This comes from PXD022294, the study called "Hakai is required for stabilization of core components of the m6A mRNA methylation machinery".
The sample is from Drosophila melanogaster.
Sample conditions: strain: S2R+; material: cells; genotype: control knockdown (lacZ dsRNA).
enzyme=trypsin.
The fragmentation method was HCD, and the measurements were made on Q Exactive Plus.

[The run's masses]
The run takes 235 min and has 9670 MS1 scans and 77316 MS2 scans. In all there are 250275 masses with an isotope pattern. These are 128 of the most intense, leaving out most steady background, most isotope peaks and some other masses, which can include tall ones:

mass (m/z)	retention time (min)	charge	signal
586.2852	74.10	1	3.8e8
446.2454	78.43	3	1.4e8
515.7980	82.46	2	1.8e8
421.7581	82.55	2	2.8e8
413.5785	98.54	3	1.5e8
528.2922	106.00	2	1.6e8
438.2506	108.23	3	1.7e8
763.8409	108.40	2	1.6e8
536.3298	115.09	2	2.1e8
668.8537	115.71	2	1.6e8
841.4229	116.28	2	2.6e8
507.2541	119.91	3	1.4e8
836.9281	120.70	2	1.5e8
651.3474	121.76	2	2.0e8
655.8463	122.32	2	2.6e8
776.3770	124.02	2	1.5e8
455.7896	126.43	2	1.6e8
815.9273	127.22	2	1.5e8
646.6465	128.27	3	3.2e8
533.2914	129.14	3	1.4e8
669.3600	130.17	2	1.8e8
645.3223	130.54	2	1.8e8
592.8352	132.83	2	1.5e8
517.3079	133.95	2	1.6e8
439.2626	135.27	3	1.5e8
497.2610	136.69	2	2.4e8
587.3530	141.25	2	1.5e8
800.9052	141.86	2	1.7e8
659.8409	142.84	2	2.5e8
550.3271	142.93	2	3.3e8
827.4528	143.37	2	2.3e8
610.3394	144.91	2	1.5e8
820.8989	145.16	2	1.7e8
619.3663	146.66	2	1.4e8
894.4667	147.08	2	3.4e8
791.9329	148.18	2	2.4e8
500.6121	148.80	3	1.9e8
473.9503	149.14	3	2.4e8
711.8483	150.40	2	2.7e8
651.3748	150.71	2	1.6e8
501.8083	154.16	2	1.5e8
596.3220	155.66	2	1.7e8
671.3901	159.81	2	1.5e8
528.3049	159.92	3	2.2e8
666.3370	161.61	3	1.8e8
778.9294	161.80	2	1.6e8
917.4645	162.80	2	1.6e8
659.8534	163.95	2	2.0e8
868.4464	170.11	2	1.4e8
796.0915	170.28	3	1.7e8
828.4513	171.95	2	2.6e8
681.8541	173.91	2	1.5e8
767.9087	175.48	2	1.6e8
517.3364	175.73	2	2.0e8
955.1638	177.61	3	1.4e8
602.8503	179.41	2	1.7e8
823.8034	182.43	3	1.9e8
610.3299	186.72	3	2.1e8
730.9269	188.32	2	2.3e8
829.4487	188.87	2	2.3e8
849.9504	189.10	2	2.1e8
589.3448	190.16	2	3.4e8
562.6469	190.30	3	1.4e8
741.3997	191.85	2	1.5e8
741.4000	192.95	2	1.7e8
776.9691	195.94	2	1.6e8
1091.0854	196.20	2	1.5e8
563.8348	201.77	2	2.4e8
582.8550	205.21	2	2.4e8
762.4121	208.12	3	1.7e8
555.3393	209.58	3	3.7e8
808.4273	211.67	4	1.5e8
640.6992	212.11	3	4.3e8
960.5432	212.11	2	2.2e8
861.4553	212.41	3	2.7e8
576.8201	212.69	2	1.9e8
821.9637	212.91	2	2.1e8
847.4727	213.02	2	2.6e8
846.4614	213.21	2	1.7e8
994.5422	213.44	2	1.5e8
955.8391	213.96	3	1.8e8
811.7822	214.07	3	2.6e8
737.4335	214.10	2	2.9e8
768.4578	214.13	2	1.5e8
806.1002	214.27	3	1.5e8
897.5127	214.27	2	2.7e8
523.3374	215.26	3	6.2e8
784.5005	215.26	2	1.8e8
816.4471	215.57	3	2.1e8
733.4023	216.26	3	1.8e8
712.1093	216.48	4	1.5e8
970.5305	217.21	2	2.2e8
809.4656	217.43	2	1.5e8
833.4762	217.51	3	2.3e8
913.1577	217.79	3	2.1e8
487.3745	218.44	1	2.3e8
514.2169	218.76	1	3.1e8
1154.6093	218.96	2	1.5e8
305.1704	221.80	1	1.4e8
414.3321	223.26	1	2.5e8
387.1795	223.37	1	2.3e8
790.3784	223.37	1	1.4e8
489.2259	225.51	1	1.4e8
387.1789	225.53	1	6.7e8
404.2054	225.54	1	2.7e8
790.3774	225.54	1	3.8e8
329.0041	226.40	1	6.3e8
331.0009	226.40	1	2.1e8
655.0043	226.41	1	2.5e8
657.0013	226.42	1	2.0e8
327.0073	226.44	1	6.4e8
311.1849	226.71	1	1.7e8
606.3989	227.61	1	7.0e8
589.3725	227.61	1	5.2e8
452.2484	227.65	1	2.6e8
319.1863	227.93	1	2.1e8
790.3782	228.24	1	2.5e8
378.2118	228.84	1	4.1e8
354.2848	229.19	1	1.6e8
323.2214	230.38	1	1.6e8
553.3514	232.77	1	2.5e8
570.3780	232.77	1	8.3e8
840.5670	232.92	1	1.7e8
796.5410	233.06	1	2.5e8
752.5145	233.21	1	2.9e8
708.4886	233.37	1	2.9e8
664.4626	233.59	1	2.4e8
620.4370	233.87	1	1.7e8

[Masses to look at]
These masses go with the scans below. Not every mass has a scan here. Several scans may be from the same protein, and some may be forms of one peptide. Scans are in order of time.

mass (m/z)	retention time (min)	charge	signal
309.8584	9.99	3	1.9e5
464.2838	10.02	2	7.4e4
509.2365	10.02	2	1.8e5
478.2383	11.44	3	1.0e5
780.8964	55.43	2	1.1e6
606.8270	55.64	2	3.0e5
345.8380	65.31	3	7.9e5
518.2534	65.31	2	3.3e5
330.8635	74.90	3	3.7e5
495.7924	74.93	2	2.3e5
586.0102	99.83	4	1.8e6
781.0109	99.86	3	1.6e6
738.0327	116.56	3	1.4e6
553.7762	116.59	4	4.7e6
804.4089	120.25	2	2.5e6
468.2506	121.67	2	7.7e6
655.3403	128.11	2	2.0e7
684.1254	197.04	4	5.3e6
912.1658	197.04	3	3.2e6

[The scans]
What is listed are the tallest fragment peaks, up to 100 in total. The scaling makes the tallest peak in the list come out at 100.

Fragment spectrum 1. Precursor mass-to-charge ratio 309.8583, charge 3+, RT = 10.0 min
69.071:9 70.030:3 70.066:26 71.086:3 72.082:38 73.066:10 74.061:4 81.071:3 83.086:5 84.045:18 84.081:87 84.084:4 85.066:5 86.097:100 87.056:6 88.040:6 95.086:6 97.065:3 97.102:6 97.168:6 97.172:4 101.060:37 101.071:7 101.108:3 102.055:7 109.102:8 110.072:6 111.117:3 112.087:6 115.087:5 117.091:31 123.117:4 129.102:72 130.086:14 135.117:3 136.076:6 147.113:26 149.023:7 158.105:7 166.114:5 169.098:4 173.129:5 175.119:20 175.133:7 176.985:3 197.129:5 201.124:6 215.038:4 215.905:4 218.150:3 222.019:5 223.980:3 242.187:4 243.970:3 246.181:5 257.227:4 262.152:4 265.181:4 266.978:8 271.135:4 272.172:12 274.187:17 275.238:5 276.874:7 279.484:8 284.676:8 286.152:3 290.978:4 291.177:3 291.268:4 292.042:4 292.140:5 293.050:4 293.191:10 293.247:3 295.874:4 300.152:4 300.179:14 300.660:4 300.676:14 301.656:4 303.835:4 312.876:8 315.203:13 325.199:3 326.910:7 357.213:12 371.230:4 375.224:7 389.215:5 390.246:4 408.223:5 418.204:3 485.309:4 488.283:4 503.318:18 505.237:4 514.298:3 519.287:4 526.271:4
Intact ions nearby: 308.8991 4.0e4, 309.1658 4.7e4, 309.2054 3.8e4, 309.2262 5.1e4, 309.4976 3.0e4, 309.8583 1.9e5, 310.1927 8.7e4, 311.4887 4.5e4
Ions assigned: y1 at 147.113; y1^2 at 74.061; y2 at 218.150; y3 at 315.203; y3^2 at 158.105; y5 at 485.309; b2^2 at 129.102; b5 at 514.298; y1-NH3 at 130.086; y2-NH3 at 201.124; a1 at 101.108; Imm-P at 70.066; Imm-V at 72.082; Imm-K-NH3 at 84.081; Imm-D at 88.040
Peptide candidates:
#1 KKDAAVPAK	fairly confident

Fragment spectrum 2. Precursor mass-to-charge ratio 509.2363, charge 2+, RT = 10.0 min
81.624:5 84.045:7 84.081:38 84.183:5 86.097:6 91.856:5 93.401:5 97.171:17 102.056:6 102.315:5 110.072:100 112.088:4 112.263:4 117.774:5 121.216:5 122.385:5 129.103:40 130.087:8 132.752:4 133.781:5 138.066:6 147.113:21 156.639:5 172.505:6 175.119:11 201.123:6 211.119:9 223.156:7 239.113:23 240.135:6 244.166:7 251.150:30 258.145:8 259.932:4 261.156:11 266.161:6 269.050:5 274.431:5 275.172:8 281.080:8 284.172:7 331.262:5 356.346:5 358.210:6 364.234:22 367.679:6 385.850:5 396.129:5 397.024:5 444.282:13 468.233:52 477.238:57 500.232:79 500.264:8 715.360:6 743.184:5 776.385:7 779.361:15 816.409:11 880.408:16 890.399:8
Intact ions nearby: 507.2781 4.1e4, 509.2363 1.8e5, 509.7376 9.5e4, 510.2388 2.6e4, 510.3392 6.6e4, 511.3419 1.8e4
Ions assigned: y1 at 147.113; y2 at 275.172; y6 at 779.361; y7 at 880.408; b2 at 239.113; y1-H2O at 129.103; y1-NH3 at 130.087; y2-NH3 at 258.145; y3-CH4SO at 358.210; y6-CH4SO at 715.360; y7-CH4SO at 816.409; a2 at 211.119; p-CH4SO^2 at 477.238; p-H2O^2 at 500.232; Imm-E-H2O at 84.045; Imm-K-NH3 at 84.081; Imm-E at 102.056; Imm-H at 110.072
Peptide candidates:
#1 HTEEVM(+15.99)QK	leaning

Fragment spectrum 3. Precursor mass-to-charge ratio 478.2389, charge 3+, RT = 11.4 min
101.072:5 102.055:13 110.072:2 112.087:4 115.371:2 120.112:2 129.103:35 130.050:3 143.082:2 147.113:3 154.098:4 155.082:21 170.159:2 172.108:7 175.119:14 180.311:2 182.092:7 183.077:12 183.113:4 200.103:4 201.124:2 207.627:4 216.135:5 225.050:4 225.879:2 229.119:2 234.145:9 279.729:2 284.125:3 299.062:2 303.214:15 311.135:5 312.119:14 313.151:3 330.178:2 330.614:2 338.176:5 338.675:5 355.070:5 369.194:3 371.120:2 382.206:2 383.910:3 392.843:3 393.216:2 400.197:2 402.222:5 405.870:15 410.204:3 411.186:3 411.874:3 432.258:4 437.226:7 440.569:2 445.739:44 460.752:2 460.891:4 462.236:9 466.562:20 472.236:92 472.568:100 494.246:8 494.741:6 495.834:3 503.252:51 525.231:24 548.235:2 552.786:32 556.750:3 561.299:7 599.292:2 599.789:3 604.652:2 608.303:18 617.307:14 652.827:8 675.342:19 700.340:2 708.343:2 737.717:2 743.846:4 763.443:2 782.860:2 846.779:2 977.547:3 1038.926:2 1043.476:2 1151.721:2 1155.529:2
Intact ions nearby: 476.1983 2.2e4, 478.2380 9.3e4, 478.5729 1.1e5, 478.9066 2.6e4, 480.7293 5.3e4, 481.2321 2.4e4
Ions assigned: y1 at 175.119; y2 at 303.214; y3 at 432.258; y4 at 561.299; y5 at 675.342; y5^2 at 338.176; y6^2 at 402.222; y7^2 at 445.739; y8^2 at 503.252; y9^2 at 552.786; y10^2 at 617.307; y10^3 at 411.874; y11^2 at 652.827; b2 at 200.103; y3-H2O^2 at 207.627; y6-H2O^2 at 393.216; y7-NH3^2 at 437.226; y8-H2O^2 at 494.246; y8-NH3^2 at 494.741; y10-H2O^2 at 608.303; b2-H2O at 182.092; b2-NH3 at 183.077; b3-H2O at 311.135; b3-NH3 at 312.119; b4-H2O at 410.204; b4-NH3 at 411.186; b5-H2O at 525.231; b10-H2O^2 at 556.750; a1 at 101.072; a2 at 172.108; p-H2O^3 at 472.236; p-NH3^3 at 472.568; int. EV-CO at 201.124; int. SK at 216.135; int. EV at 229.119; int. SKN at 330.178; Imm-E at 102.055; Imm-R-NH3 at 112.087
Peptide candidates:
#1 QAEVDSKNEEKR	confident

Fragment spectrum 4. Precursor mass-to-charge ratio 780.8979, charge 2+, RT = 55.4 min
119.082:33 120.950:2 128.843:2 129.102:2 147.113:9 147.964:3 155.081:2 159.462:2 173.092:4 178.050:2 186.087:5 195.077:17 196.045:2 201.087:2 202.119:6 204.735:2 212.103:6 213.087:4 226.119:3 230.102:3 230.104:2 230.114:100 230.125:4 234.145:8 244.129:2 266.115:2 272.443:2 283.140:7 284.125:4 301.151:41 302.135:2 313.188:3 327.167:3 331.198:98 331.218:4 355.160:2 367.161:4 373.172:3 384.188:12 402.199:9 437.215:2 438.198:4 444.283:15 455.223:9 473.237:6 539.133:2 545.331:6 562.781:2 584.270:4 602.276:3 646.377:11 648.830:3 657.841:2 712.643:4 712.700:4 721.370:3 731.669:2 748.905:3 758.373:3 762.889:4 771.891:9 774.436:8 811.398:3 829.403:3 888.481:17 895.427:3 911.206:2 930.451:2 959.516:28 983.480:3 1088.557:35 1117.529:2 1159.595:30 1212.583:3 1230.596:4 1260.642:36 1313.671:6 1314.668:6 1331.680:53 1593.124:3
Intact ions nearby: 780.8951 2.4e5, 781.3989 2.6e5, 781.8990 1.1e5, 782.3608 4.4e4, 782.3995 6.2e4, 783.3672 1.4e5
Ions assigned: y1 at 147.113; y2 at 234.145; y3 at 331.198; y4 at 444.283; y5 at 545.331; y6 at 646.377; y7 at 774.436; y8 at 888.481; y9 at 959.516; y10 at 1088.557; y11 at 1159.595; y12 at 1260.642; y13 at 1331.680; b2 at 230.114; b3 at 301.151; b4 at 402.199; b5 at 473.237; b6 at 602.276; b12 at 1230.596; y1-H2O at 129.102; y3-H2O at 313.188; y13-H2O at 1313.671; y14-H2O^2 at 721.370; b2-H2O at 212.103; b2-NH3 at 213.087; b3-H2O at 283.140; b3-NH3 at 284.125; b4-H2O at 384.188; b5-H2O at 455.223; b6-H2O at 584.270; b12-H2O at 1212.583; a2 at 202.119; p-H2O^2 at 771.891; int. AT-H2O at 155.081; int. AT at 173.092; int. AN at 186.087; int. AE at 201.087; int. ATA-H2O at 226.119; int. ATA at 244.129; int. TAE at 302.135; int. ATAE at 373.172; y13-H2O+i at 1314.668
Peptide candidates:
#1 TQATAEANQTTLPSK	confident

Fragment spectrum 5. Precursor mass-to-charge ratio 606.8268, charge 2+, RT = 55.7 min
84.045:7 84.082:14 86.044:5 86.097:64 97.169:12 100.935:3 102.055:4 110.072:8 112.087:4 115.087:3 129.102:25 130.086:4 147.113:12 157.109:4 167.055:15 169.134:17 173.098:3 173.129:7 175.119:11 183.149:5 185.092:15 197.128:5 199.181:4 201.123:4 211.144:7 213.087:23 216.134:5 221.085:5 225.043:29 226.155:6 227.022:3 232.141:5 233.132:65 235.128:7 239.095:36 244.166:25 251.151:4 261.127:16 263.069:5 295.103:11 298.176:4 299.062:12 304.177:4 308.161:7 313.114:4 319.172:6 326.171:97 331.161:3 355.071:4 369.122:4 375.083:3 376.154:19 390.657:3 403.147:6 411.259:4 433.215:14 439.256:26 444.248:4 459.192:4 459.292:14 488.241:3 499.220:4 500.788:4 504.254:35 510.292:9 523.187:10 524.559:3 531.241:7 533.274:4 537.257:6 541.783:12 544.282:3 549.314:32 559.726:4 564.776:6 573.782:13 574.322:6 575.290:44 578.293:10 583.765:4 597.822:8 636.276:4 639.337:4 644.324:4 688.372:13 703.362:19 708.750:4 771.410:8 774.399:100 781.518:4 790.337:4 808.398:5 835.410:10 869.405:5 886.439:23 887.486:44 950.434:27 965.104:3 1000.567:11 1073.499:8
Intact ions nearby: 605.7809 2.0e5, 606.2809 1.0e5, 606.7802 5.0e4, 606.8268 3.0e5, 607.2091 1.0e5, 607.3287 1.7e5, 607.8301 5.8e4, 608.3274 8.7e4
Ions assigned: y1 at 147.113; y2 at 244.166; y4 at 459.292; y5 at 574.322; y6 at 703.362; y7 at 774.399; y8 at 887.486; y8^2 at 444.248; y9 at 1000.567; y9^2 at 500.788; y10^2 at 549.314; b2 at 213.087; b3 at 326.171; b4 at 439.256; b5 at 510.292; b6 at 639.337; y1-H2O at 129.102; y1-NH3 at 130.086; y2-H2O at 226.155; b3-H2O at 308.161; a2 at 185.092; a3 at 298.176; a4 at 411.259; p-H2O^2 at 597.822; int. PL-CO at 183.149; int. PL at 211.144; int. SK at 216.134; int. DSK at 331.161; int. AEDS at 403.147; Imm-E-H2O at 84.045; Imm-K-NH3 at 84.082; Imm-L/I at 86.097; Imm-E at 102.055
Peptide candidates:
#1 DPLIAEDSKPK	confident
Likely also present: M(+15.99)IDM(+15.99)LAANSGR (2+, m/z 605.78): y1 at 175.119; y2 at 232.141; b2 at 261.127; y3 at 319.172; b3 at 376.154; y4 at 433.215; y5 at 504.254; b4 at 523.187; y6 at 575.290; b5 at 636.276; y7 at 688.372; y8 at 835.410; y9 at 950.434

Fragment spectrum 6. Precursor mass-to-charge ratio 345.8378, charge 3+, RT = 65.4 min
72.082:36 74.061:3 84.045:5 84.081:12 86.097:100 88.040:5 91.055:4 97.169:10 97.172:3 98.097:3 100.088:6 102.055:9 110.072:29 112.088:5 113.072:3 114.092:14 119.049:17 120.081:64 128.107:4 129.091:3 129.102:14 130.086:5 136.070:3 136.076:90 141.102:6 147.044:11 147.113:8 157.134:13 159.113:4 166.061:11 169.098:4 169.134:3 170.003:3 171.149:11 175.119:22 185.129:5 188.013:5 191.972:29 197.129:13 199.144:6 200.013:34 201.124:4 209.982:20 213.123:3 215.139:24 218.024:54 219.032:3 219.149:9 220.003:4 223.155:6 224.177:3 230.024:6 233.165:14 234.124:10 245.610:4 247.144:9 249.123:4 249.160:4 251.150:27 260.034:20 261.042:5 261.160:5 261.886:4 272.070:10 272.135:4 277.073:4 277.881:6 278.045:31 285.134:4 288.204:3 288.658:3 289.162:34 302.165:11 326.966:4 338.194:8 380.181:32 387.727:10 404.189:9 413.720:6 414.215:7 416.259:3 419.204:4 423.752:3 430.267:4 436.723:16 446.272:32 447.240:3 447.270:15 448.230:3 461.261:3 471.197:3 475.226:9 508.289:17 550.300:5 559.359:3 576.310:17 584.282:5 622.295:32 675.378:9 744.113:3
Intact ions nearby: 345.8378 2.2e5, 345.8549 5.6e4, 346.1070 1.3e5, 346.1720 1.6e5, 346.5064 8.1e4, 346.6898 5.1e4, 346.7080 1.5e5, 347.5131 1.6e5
Ions assigned: y1 at 175.119; y2 at 289.162; y3 at 404.189; y4 at 475.226; y5 at 622.295; y6^2 at 380.181; y7^2 at 436.723; b3 at 414.215; y2-NH3 at 272.135; a2 at 249.160; int. HFAD at 471.197; Imm-L/I at 86.097; Imm-D at 88.040; Imm-H at 110.072; Imm-R-NH3 at 112.088; Imm-F at 120.081; Imm-Y at 136.076
Peptide candidates:
#1 YLHFADNR	confident

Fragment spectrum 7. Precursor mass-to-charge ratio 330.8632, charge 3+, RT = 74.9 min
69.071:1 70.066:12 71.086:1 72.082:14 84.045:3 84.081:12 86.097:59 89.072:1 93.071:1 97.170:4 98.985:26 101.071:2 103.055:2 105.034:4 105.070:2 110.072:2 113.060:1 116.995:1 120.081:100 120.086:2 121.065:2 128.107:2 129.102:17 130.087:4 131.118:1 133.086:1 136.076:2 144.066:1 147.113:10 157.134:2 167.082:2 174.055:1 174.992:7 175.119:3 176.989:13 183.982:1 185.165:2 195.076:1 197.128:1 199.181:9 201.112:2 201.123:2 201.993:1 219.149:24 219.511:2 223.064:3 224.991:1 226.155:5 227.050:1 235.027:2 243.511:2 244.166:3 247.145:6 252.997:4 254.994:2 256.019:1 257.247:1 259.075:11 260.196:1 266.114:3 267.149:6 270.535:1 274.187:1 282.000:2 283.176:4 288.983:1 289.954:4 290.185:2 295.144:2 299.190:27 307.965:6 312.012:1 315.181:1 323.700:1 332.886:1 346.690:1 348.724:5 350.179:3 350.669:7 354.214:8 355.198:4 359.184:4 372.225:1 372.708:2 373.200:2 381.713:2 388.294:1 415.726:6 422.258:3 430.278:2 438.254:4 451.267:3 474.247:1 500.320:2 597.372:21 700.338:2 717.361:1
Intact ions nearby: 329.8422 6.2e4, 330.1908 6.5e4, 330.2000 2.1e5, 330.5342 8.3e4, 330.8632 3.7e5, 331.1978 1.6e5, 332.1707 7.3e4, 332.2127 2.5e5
Ions assigned: y1 at 147.113; y2 at 244.166; y3 at 372.225; y4 at 500.320; y5 at 597.372; y5^2 at 299.190; y6^2 at 348.724; y7^2 at 422.258; b2 at 295.144; y1-H2O at 129.102; y1-NH3 at 130.087; y2-H2O at 226.155; y3-H2O at 354.214; y3-NH3 at 355.198; a2 at 267.149; int. PKQP at 451.267; Imm-P at 70.066; Imm-V at 72.082; Imm-Q-NH3 at 84.045; Imm-K-NH3 at 84.081; Imm-Q at 101.071; Imm-F at 120.081
Peptide candidates:
#1 FFVPKQPK	confident

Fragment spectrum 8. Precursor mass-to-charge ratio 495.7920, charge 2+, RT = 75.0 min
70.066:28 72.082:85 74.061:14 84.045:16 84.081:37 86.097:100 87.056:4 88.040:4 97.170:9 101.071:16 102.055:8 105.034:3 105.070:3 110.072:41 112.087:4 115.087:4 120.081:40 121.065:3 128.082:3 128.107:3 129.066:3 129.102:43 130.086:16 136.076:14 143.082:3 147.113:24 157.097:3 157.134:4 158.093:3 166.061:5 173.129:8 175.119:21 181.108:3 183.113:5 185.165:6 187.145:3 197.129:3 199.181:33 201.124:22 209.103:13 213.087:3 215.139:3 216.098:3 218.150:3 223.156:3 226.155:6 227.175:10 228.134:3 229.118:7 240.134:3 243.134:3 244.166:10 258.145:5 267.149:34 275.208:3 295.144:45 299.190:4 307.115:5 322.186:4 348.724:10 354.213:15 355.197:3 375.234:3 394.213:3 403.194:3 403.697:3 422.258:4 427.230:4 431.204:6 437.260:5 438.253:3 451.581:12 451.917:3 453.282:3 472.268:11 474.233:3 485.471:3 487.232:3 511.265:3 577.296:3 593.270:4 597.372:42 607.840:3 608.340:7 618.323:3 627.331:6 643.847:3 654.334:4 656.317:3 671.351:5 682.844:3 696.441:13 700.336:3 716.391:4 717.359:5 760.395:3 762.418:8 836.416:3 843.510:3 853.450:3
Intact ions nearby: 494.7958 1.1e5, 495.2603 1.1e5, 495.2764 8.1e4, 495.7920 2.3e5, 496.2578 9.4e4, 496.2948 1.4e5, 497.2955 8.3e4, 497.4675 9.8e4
The same neutral mass as scan 7, in a different charge state and at about the same time. The peaks in common include that scan's b2, y1, y2, y5, y5^2, y6^2 and y7^2.
Ions assigned: y1 at 147.113; y2 at 244.166; y5 at 597.372; y5^2 at 299.190; y6 at 696.441; y6^2 at 348.724; y7 at 843.510; y7^2 at 422.258; b2 at 295.144; b3 at 394.213; y1-H2O at 129.102; y1-NH3 at 130.086; y2-H2O at 226.155; y3-H2O at 354.213; y3-NH3 at 355.197; a2 at 267.149; int. VPKQ at 453.282; Imm-P at 70.066; Imm-V at 72.082; Imm-Q-NH3 at 84.045; Imm-K-NH3 at 84.081; Imm-Q at 101.071; Imm-F at 120.081
Peptide candidates:
#1 FFVPKQPK	confident

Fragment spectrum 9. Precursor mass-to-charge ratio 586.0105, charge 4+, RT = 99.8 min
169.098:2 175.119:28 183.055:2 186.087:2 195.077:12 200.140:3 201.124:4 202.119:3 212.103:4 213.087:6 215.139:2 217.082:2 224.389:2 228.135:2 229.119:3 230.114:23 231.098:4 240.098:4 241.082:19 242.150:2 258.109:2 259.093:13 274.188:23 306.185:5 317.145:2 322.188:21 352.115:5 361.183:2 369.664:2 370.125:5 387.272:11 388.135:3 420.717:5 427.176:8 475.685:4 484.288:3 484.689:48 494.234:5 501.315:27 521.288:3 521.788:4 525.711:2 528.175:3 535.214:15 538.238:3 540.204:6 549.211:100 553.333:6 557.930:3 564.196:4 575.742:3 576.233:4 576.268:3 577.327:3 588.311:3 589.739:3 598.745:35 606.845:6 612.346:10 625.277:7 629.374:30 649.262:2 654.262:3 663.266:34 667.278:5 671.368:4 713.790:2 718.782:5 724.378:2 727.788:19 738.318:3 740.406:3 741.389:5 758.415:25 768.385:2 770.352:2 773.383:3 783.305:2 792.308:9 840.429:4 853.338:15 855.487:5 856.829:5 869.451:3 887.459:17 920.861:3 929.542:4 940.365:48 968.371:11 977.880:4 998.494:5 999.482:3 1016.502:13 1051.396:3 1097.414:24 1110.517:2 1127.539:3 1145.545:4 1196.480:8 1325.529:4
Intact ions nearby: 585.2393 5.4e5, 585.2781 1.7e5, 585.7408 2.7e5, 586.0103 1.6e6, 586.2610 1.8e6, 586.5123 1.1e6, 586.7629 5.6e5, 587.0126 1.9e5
Ions assigned: y1 at 175.119; y2 at 274.188; y3 at 387.272; y4 at 501.315; y5 at 629.374; y6 at 758.415; y7 at 887.459; y8 at 1016.502; y9 at 1145.545; b4 at 538.238; b5 at 667.278; b6 at 738.318; b6^2 at 369.664; b7 at 853.338; b7^2 at 427.176; b8 at 968.371; b8^2 at 484.689; b9 at 1097.414; b9^2 at 549.211; b10 at 1196.480; b10^2 at 598.745; b11 at 1325.529; b11^2 at 663.266; b12^2 at 727.788; b13^2 at 792.308; b14^2 at 856.829; b15^2 at 920.861; b16^2 at 977.880; y4-NH3 at 484.288; y5-NH3 at 612.346; y6-H2O at 740.406; y6-NH3 at 741.389; y7-H2O at 869.451; y8-H2O at 998.494; y8-NH3 at 999.482; y9-H2O at 1127.539; b8-H2O^2 at 475.685; b9-H2O^2 at 540.204; b10-H2O^2 at 589.739; b11-H2O^2 at 654.262; b12-H2O^2 at 718.782; b13-H2O^2 at 783.305; int. NI-CO at 200.140; int. EV-CO at 201.124; int. NI at 228.135; int. EV at 229.119; int. EQ-CO at 230.114; int. EE-CO at 231.098; int. EQ-H2O at 240.098; int. EE-H2O at 241.082; int. EQ at 258.109; int. EE at 259.093; int. EEE-H2O at 370.125; int. EEE at 388.135
Peptide candidates:
#1 HRDEEADDEVEEEEQNIVR	confident

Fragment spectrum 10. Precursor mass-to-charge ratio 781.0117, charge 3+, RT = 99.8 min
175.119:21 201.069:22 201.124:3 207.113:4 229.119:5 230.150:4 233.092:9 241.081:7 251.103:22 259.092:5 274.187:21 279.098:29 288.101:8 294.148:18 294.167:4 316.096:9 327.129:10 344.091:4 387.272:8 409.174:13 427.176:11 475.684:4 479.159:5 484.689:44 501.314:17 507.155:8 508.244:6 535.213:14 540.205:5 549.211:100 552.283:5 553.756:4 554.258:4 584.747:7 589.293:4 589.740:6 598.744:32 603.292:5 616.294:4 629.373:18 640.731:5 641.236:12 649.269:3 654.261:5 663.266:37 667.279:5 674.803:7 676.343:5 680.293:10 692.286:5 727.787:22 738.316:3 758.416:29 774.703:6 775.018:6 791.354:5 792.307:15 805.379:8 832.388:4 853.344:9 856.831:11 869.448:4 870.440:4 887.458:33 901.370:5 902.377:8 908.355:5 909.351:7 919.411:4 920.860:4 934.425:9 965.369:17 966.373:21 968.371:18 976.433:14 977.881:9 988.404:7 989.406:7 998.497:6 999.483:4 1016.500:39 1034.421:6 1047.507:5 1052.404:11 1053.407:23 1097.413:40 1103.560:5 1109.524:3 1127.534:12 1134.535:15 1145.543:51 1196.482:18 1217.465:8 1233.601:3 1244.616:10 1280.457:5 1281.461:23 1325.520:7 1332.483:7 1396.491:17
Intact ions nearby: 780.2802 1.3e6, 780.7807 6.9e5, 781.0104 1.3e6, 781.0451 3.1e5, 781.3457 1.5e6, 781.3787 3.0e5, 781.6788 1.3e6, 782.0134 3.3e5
Same neutral mass as scan 9, at another charge and at about the same time. Recurring here: scan 9's y2, y3, y4, y5, y6, y7, y8 and y9.
Ions assigned: y1 at 175.119; y2 at 274.187; y3 at 387.272; y4 at 501.314; y5 at 629.373; y6 at 758.416; y7 at 887.458; y8 at 1016.500; y9 at 1145.543; y10 at 1244.616; b2 at 294.167; b5 at 667.279; b6 at 738.316; b7 at 853.344; b7^2 at 427.176; b8 at 968.371; b8^2 at 484.689; b9 at 1097.413; b9^2 at 549.211; b10 at 1196.482; b10^2 at 598.744; b11 at 1325.520; b11^2 at 663.266; b12^2 at 727.787; b13^2 at 792.307; b14^2 at 856.831; b15^2 at 920.860; b16^2 at 977.881; b17^2 at 1034.421; y7-H2O at 869.448; y7-NH3 at 870.440; y8-H2O at 998.497; y8-NH3 at 999.483; y9-H2O at 1127.534; b5-H2O at 649.269; b8-H2O^2 at 475.684; b9-H2O^2 at 540.205; b10-H2O^2 at 589.740; b11-H2O^2 at 654.261; int. EV-CO at 201.124; int. EV at 229.119; int. EE-H2O at 241.081; int. EE at 259.092
Peptide candidates:
#1 HRDEEADDEVEEEEQNIVR	confident
Likely also present: YDC(+125.05)SGC(+125.05)GDVDM(+15.99)K (2+, m/z 779.78): b2 at 279.098; y2 at 294.148; y3 at 409.174; b3 at 507.155; y4 at 508.244; y6 at 680.293; y7 at 908.355; y8 at 965.369; y9 at 1052.404; y10 at 1280.457

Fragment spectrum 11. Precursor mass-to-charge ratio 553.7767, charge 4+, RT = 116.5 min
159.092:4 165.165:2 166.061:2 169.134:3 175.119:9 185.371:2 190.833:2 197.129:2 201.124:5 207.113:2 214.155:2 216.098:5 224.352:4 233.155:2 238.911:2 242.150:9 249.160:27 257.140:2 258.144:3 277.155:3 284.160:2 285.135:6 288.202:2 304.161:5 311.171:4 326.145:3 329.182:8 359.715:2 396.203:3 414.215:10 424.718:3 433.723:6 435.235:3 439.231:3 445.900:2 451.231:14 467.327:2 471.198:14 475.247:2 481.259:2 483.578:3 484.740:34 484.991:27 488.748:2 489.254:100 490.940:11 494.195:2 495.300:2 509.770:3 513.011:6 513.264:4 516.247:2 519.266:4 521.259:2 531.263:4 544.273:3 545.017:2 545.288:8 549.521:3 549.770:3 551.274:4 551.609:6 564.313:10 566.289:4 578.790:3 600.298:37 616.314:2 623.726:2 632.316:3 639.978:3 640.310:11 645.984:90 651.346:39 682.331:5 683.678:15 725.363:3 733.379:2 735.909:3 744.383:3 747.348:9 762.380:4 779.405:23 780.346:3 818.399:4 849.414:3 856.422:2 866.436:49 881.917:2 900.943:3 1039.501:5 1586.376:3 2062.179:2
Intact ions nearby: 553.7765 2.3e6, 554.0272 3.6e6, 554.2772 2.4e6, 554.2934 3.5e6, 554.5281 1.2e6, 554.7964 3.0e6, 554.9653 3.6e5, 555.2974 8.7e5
Ions assigned: y1 at 175.119; y4 at 519.266; y5 at 682.331; y8 at 1039.501; y11^2 at 733.379; y11^3 at 489.254; y13^3 at 551.274; y14^3 at 600.298; y15^3 at 645.984; y15^4 at 484.740; y16^3 at 683.678; y16^4 at 513.011; b2 at 277.155; b3 at 414.215; b5 at 632.316; b6 at 747.348; b3-H2O at 396.203; b9-NH3^2 at 578.790; a2 at 249.160; p-NH3^4 at 549.521; int. HF-CO at 257.140; int. HF at 285.135; int. HFAD at 471.198; Imm-W at 159.092; y15^4+i at 484.991; y16^4+i at 513.264; p-NH3^4+i at 549.770; y13^3+i at 551.609
Peptide candidates:
#1 YLHFADNRRPPYYGTWR	confident

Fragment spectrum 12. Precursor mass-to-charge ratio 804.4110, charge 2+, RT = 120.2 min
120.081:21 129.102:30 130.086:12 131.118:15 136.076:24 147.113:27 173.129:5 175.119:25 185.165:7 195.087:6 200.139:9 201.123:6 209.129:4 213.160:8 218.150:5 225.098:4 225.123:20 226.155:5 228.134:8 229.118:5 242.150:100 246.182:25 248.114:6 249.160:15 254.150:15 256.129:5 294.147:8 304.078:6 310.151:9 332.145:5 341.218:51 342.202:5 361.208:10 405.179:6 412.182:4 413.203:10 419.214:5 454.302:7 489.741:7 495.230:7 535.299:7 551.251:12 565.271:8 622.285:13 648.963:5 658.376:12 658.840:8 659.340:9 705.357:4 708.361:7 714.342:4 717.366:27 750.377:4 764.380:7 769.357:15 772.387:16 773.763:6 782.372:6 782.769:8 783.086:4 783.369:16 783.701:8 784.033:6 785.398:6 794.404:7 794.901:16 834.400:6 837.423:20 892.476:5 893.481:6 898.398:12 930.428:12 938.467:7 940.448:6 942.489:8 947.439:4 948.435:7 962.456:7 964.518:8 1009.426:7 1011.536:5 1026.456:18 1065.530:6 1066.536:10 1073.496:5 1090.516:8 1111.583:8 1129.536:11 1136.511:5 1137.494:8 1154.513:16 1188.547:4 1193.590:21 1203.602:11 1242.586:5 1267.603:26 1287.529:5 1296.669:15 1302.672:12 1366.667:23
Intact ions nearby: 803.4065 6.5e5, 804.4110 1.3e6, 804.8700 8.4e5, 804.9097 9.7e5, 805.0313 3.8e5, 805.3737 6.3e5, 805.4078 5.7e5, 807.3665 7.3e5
Ions assigned: y1 at 147.113; y2 at 294.147; y4 at 551.251; y5 at 622.285; y6 at 769.357; y7 at 898.398; y8 at 1026.456; y9 at 1154.513; y10 at 1267.603; y11 at 1366.667; b2 at 242.150; b3 at 341.218; b4 at 454.302; y1-H2O at 129.102; y1-NH3 at 130.086; y3-H2O at 405.179; y6-CH4SO at 705.357; y7-CH4SO at 834.400; y8-CH4SO at 962.456; y8-NH3 at 1009.426; y9-CH4SO at 1090.516; y9-H2O at 1136.511; y9-NH3 at 1137.494; y10-CH4SO at 1203.602; y11-CH4SO at 1302.672; b2-NH3 at 225.123; b11-H2O at 1296.669; Imm-F at 120.081
Peptide candidates:
#1 LQVLQQEFAQEM(+15.99)K	confident

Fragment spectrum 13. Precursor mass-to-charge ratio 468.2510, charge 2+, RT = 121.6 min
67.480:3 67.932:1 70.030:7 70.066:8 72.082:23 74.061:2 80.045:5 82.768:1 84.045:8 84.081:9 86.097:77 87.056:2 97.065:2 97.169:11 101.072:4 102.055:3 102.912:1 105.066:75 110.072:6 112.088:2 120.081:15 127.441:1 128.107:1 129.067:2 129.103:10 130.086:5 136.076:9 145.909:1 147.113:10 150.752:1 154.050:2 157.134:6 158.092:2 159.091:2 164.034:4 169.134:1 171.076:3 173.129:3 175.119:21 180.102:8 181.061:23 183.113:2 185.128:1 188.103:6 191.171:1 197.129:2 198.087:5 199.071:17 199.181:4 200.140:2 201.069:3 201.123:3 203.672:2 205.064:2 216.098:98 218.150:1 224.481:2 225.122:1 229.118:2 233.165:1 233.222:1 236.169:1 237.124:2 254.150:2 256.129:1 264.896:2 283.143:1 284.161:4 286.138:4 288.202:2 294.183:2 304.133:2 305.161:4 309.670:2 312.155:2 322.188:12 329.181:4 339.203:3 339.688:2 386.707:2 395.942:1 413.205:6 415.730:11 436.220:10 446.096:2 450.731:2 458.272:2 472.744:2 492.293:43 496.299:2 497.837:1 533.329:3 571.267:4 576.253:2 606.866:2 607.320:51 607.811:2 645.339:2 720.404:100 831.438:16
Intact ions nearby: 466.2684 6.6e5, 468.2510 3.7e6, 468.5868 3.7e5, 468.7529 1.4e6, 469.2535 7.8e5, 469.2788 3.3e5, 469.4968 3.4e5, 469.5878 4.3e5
Ions assigned: y1 at 175.119; y2 at 322.188; y4 at 492.293; y5 at 607.320; y6 at 720.404; b2 at 216.098; b3 at 329.181; y1-NH3 at 158.092; y2-NH3 at 305.161; y7-NH3 at 831.438; y7-H2O^2 at 415.730; b2-H2O at 198.087; b2-NH3 at 199.071; b3-NH3 at 312.155; a2 at 188.103; int. LD-CO at 201.123; int. LD at 229.118; int. LDG at 286.138; Imm-Q-NH3 at 84.045; Imm-L/I at 86.097; Imm-Q at 101.072; Imm-R-NH3 at 112.088; Imm-F at 120.081
Peptide candidates:
#1 SQLDGLFR	fairly confident

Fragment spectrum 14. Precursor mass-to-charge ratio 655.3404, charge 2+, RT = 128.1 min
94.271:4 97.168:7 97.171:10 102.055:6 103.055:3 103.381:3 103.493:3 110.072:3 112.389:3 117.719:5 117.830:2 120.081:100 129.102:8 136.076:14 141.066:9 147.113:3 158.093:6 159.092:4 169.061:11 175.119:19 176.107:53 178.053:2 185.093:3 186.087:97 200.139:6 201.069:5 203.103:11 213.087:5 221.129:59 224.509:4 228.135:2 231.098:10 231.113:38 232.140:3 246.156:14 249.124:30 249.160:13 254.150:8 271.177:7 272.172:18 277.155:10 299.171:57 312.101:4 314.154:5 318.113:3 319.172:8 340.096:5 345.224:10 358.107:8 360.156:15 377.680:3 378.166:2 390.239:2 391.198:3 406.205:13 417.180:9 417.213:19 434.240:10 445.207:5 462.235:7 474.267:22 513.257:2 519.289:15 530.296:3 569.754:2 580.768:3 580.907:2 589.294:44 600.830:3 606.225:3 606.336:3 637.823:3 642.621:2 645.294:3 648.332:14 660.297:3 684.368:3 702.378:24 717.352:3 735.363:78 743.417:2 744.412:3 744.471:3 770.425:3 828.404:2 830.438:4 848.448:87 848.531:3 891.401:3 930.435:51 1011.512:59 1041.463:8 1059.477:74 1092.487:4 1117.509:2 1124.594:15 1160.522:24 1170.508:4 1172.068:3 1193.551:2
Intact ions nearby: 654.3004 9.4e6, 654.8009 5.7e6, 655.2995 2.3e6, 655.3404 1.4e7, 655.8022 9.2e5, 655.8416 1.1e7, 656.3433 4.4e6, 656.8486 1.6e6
Ions assigned: y1 at 175.119; y2 at 232.140; y3 at 319.172; y4 at 406.205; y5 at 519.289; y6 at 648.332; y7 at 735.363; y8 at 848.448; y9 at 1011.512; y10 at 1124.594; b2 at 186.087; b3 at 299.171; b4 at 462.235; y7-H2O at 717.352; y8-H2O at 830.438; b2-NH3 at 169.061; b4-NH3 at 445.207; a2 at 158.093; a3 at 271.177; a4 at 434.240; int. LYL at 390.239; int. NLY at 391.198; Imm-E at 102.055; Imm-Y at 136.076
Peptide candidates:
#1 ANLYLSELSSGR	confident
Likely also present: FTEC(+125.05)LDEVAR (2+, m/z 654.30): y2 at 246.156; b2 at 249.124; y3 at 345.224; b3 at 378.166; y4 at 474.267; y5 at 589.294; b4 at 606.225; y6 at 702.378; y7 at 930.435; y8 at 1059.477; y9 at 1160.522

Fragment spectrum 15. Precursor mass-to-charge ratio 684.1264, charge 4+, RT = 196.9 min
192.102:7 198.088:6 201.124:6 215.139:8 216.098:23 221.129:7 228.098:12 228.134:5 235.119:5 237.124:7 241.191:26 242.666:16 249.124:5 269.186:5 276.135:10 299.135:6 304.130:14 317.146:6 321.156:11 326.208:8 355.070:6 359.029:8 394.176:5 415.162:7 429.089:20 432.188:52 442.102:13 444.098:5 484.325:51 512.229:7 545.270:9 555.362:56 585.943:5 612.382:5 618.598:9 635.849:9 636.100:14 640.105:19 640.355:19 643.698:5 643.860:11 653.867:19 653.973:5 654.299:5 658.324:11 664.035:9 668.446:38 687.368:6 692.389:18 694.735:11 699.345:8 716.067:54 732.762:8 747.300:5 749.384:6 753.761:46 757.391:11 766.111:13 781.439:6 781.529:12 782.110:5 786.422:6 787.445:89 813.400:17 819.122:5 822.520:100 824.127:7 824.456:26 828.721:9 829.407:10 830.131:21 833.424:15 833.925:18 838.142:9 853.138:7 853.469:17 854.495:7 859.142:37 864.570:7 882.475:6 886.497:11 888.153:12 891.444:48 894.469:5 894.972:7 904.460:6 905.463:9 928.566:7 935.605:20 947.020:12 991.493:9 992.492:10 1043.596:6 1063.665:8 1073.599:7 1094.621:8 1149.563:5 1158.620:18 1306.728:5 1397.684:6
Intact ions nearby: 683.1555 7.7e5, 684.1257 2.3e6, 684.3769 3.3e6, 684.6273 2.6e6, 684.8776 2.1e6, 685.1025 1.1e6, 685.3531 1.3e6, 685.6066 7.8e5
Ions assigned: y4 at 484.325; y4^2 at 242.666; y5 at 555.362; y6 at 668.446; y7 at 781.529; y8 at 928.566; y9 at 1043.596; y10 at 1158.620; y11^2 at 643.860; y15^2 at 886.497; y17^3 at 692.389; y18^2 at 1073.599; y18^3 at 716.067; y19^3 at 753.761; y20^3 at 787.445; y21^3 at 830.131; y22^3 at 859.142; y23^3 at 888.153; y8-CH4SO at 864.570; y10-CH4SO at 1094.621; y15-CH4SO^2 at 854.495; b3-H2O at 228.098; int. SQT-H2O at 299.135; int. SQT at 317.146
Peptide candidates:
#1 ASSQTLAFRPFQIKDDM(+15.99)LLAPIVR	confident

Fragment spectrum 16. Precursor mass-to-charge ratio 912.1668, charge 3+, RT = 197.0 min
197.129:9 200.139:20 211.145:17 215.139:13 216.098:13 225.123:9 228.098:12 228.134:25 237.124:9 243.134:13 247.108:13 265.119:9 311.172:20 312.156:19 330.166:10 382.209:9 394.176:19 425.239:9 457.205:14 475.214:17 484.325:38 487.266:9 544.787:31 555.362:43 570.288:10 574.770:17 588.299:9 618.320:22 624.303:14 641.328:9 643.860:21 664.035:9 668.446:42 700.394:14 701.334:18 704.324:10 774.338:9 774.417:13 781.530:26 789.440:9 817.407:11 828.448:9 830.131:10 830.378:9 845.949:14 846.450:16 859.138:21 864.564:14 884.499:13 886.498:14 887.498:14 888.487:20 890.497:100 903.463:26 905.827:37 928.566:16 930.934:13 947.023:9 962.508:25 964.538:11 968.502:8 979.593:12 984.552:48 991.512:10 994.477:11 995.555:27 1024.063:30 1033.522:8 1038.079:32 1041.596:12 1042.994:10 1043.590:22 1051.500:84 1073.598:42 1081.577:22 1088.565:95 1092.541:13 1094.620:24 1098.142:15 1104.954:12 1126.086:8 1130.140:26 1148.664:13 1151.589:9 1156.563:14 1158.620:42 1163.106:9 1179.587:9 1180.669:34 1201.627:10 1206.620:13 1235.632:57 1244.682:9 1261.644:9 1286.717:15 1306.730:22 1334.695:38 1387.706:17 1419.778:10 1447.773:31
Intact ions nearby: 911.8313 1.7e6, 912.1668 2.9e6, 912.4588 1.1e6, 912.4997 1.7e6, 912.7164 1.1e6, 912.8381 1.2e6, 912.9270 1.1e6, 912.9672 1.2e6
Ions assigned: y4 at 484.325; y5 at 555.362; y6 at 668.446; y7 at 781.530; y8 at 928.566; y9 at 1043.590; y10 at 1158.620; y11 at 1286.717; y11^2 at 643.860; y15^2 at 886.498; y16^2 at 964.538; y17^2 at 1038.079; y18^2 at 1073.598; y19^2 at 1130.140; y20^2 at 1180.669; y21^2 at 1244.682; y21^3 at 830.131; y22^3 at 859.138; b5 at 475.214; b6 at 588.299; b9 at 962.508; b11 at 1206.620; b12 at 1334.695; b13 at 1447.773; b15^2 at 845.949; b16^2 at 903.463; b18^2 at 1033.522; y8-CH4SO at 864.564; y9-CH4SO at 979.593; y10-CH4SO at 1094.620; y18-CH4SO^2 at 1041.596; y19-CH4SO^2 at 1098.142; y20-CH4SO^2 at 1148.664; b3-H2O at 228.098; b5-H2O at 457.205; b6-H2O at 570.288; b7-H2O at 641.328; a13 at 1419.778; p-CH4SO^3 at 890.497; p-H2O^3 at 905.827; b15^2+i at 846.450
Peptide candidates:
#1 ASSQTLAFRPFQIKDDM(+15.99)LLAPIVR selected as M+1	confident

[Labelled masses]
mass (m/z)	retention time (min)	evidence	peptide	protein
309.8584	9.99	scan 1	KKDAAVPAK	Caf1-180
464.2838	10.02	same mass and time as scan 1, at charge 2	KKDAAVPAK	Caf1-180
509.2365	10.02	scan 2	HTEEVM(+15.99)QK (uncertain)	Caf1-180, if the peptide is right
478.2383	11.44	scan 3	QAEVDSKNEEKR	Caf1-180
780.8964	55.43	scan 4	TQATAEANQTTLPSK	Caf1-180
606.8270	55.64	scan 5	DPLIAEDSKPK	Caf1-180
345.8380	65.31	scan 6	YLHFADNR	Caf1-180
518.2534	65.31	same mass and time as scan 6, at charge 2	YLHFADNR	Caf1-180
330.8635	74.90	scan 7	FFVPKQPK	Caf1-180
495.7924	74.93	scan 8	FFVPKQPK	Caf1-180
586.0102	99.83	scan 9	HRDEEADDEVEEEEQNIVR	a variant or close relative of Caf1-180
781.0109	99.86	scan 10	HRDEEADDEVEEEEQNIVR	a variant or close relative of Caf1-180
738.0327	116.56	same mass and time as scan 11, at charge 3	YLHFADNRRPPYYGTWR	Caf1-180
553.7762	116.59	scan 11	YLHFADNRRPPYYGTWR	Caf1-180
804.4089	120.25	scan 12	LQVLQQEFAQEM(+15.99)K	Caf1-180
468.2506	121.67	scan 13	SQLDGLFR	Caf1-180
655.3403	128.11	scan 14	ANLYLSELSSGR	Caf1-180
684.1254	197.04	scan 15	ASSQTLAFRPFQIKDDM(+15.99)LLAPIVR	Caf1-180
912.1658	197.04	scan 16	ASSQTLAFRPFQIKDDM(+15.99)LLAPIVR selected as M+1	Caf1-180

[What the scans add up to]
- Scans 1, 3, 4, 5, 6, 7, 8, 9, 10, 11, 12, 13, 14, 15 and 16: 12 peptides of Chromatin assembly factor 1, p180 subunit (Caf1-180, Q9W3D1) or of its close relatives. Scan 2 may belong here too.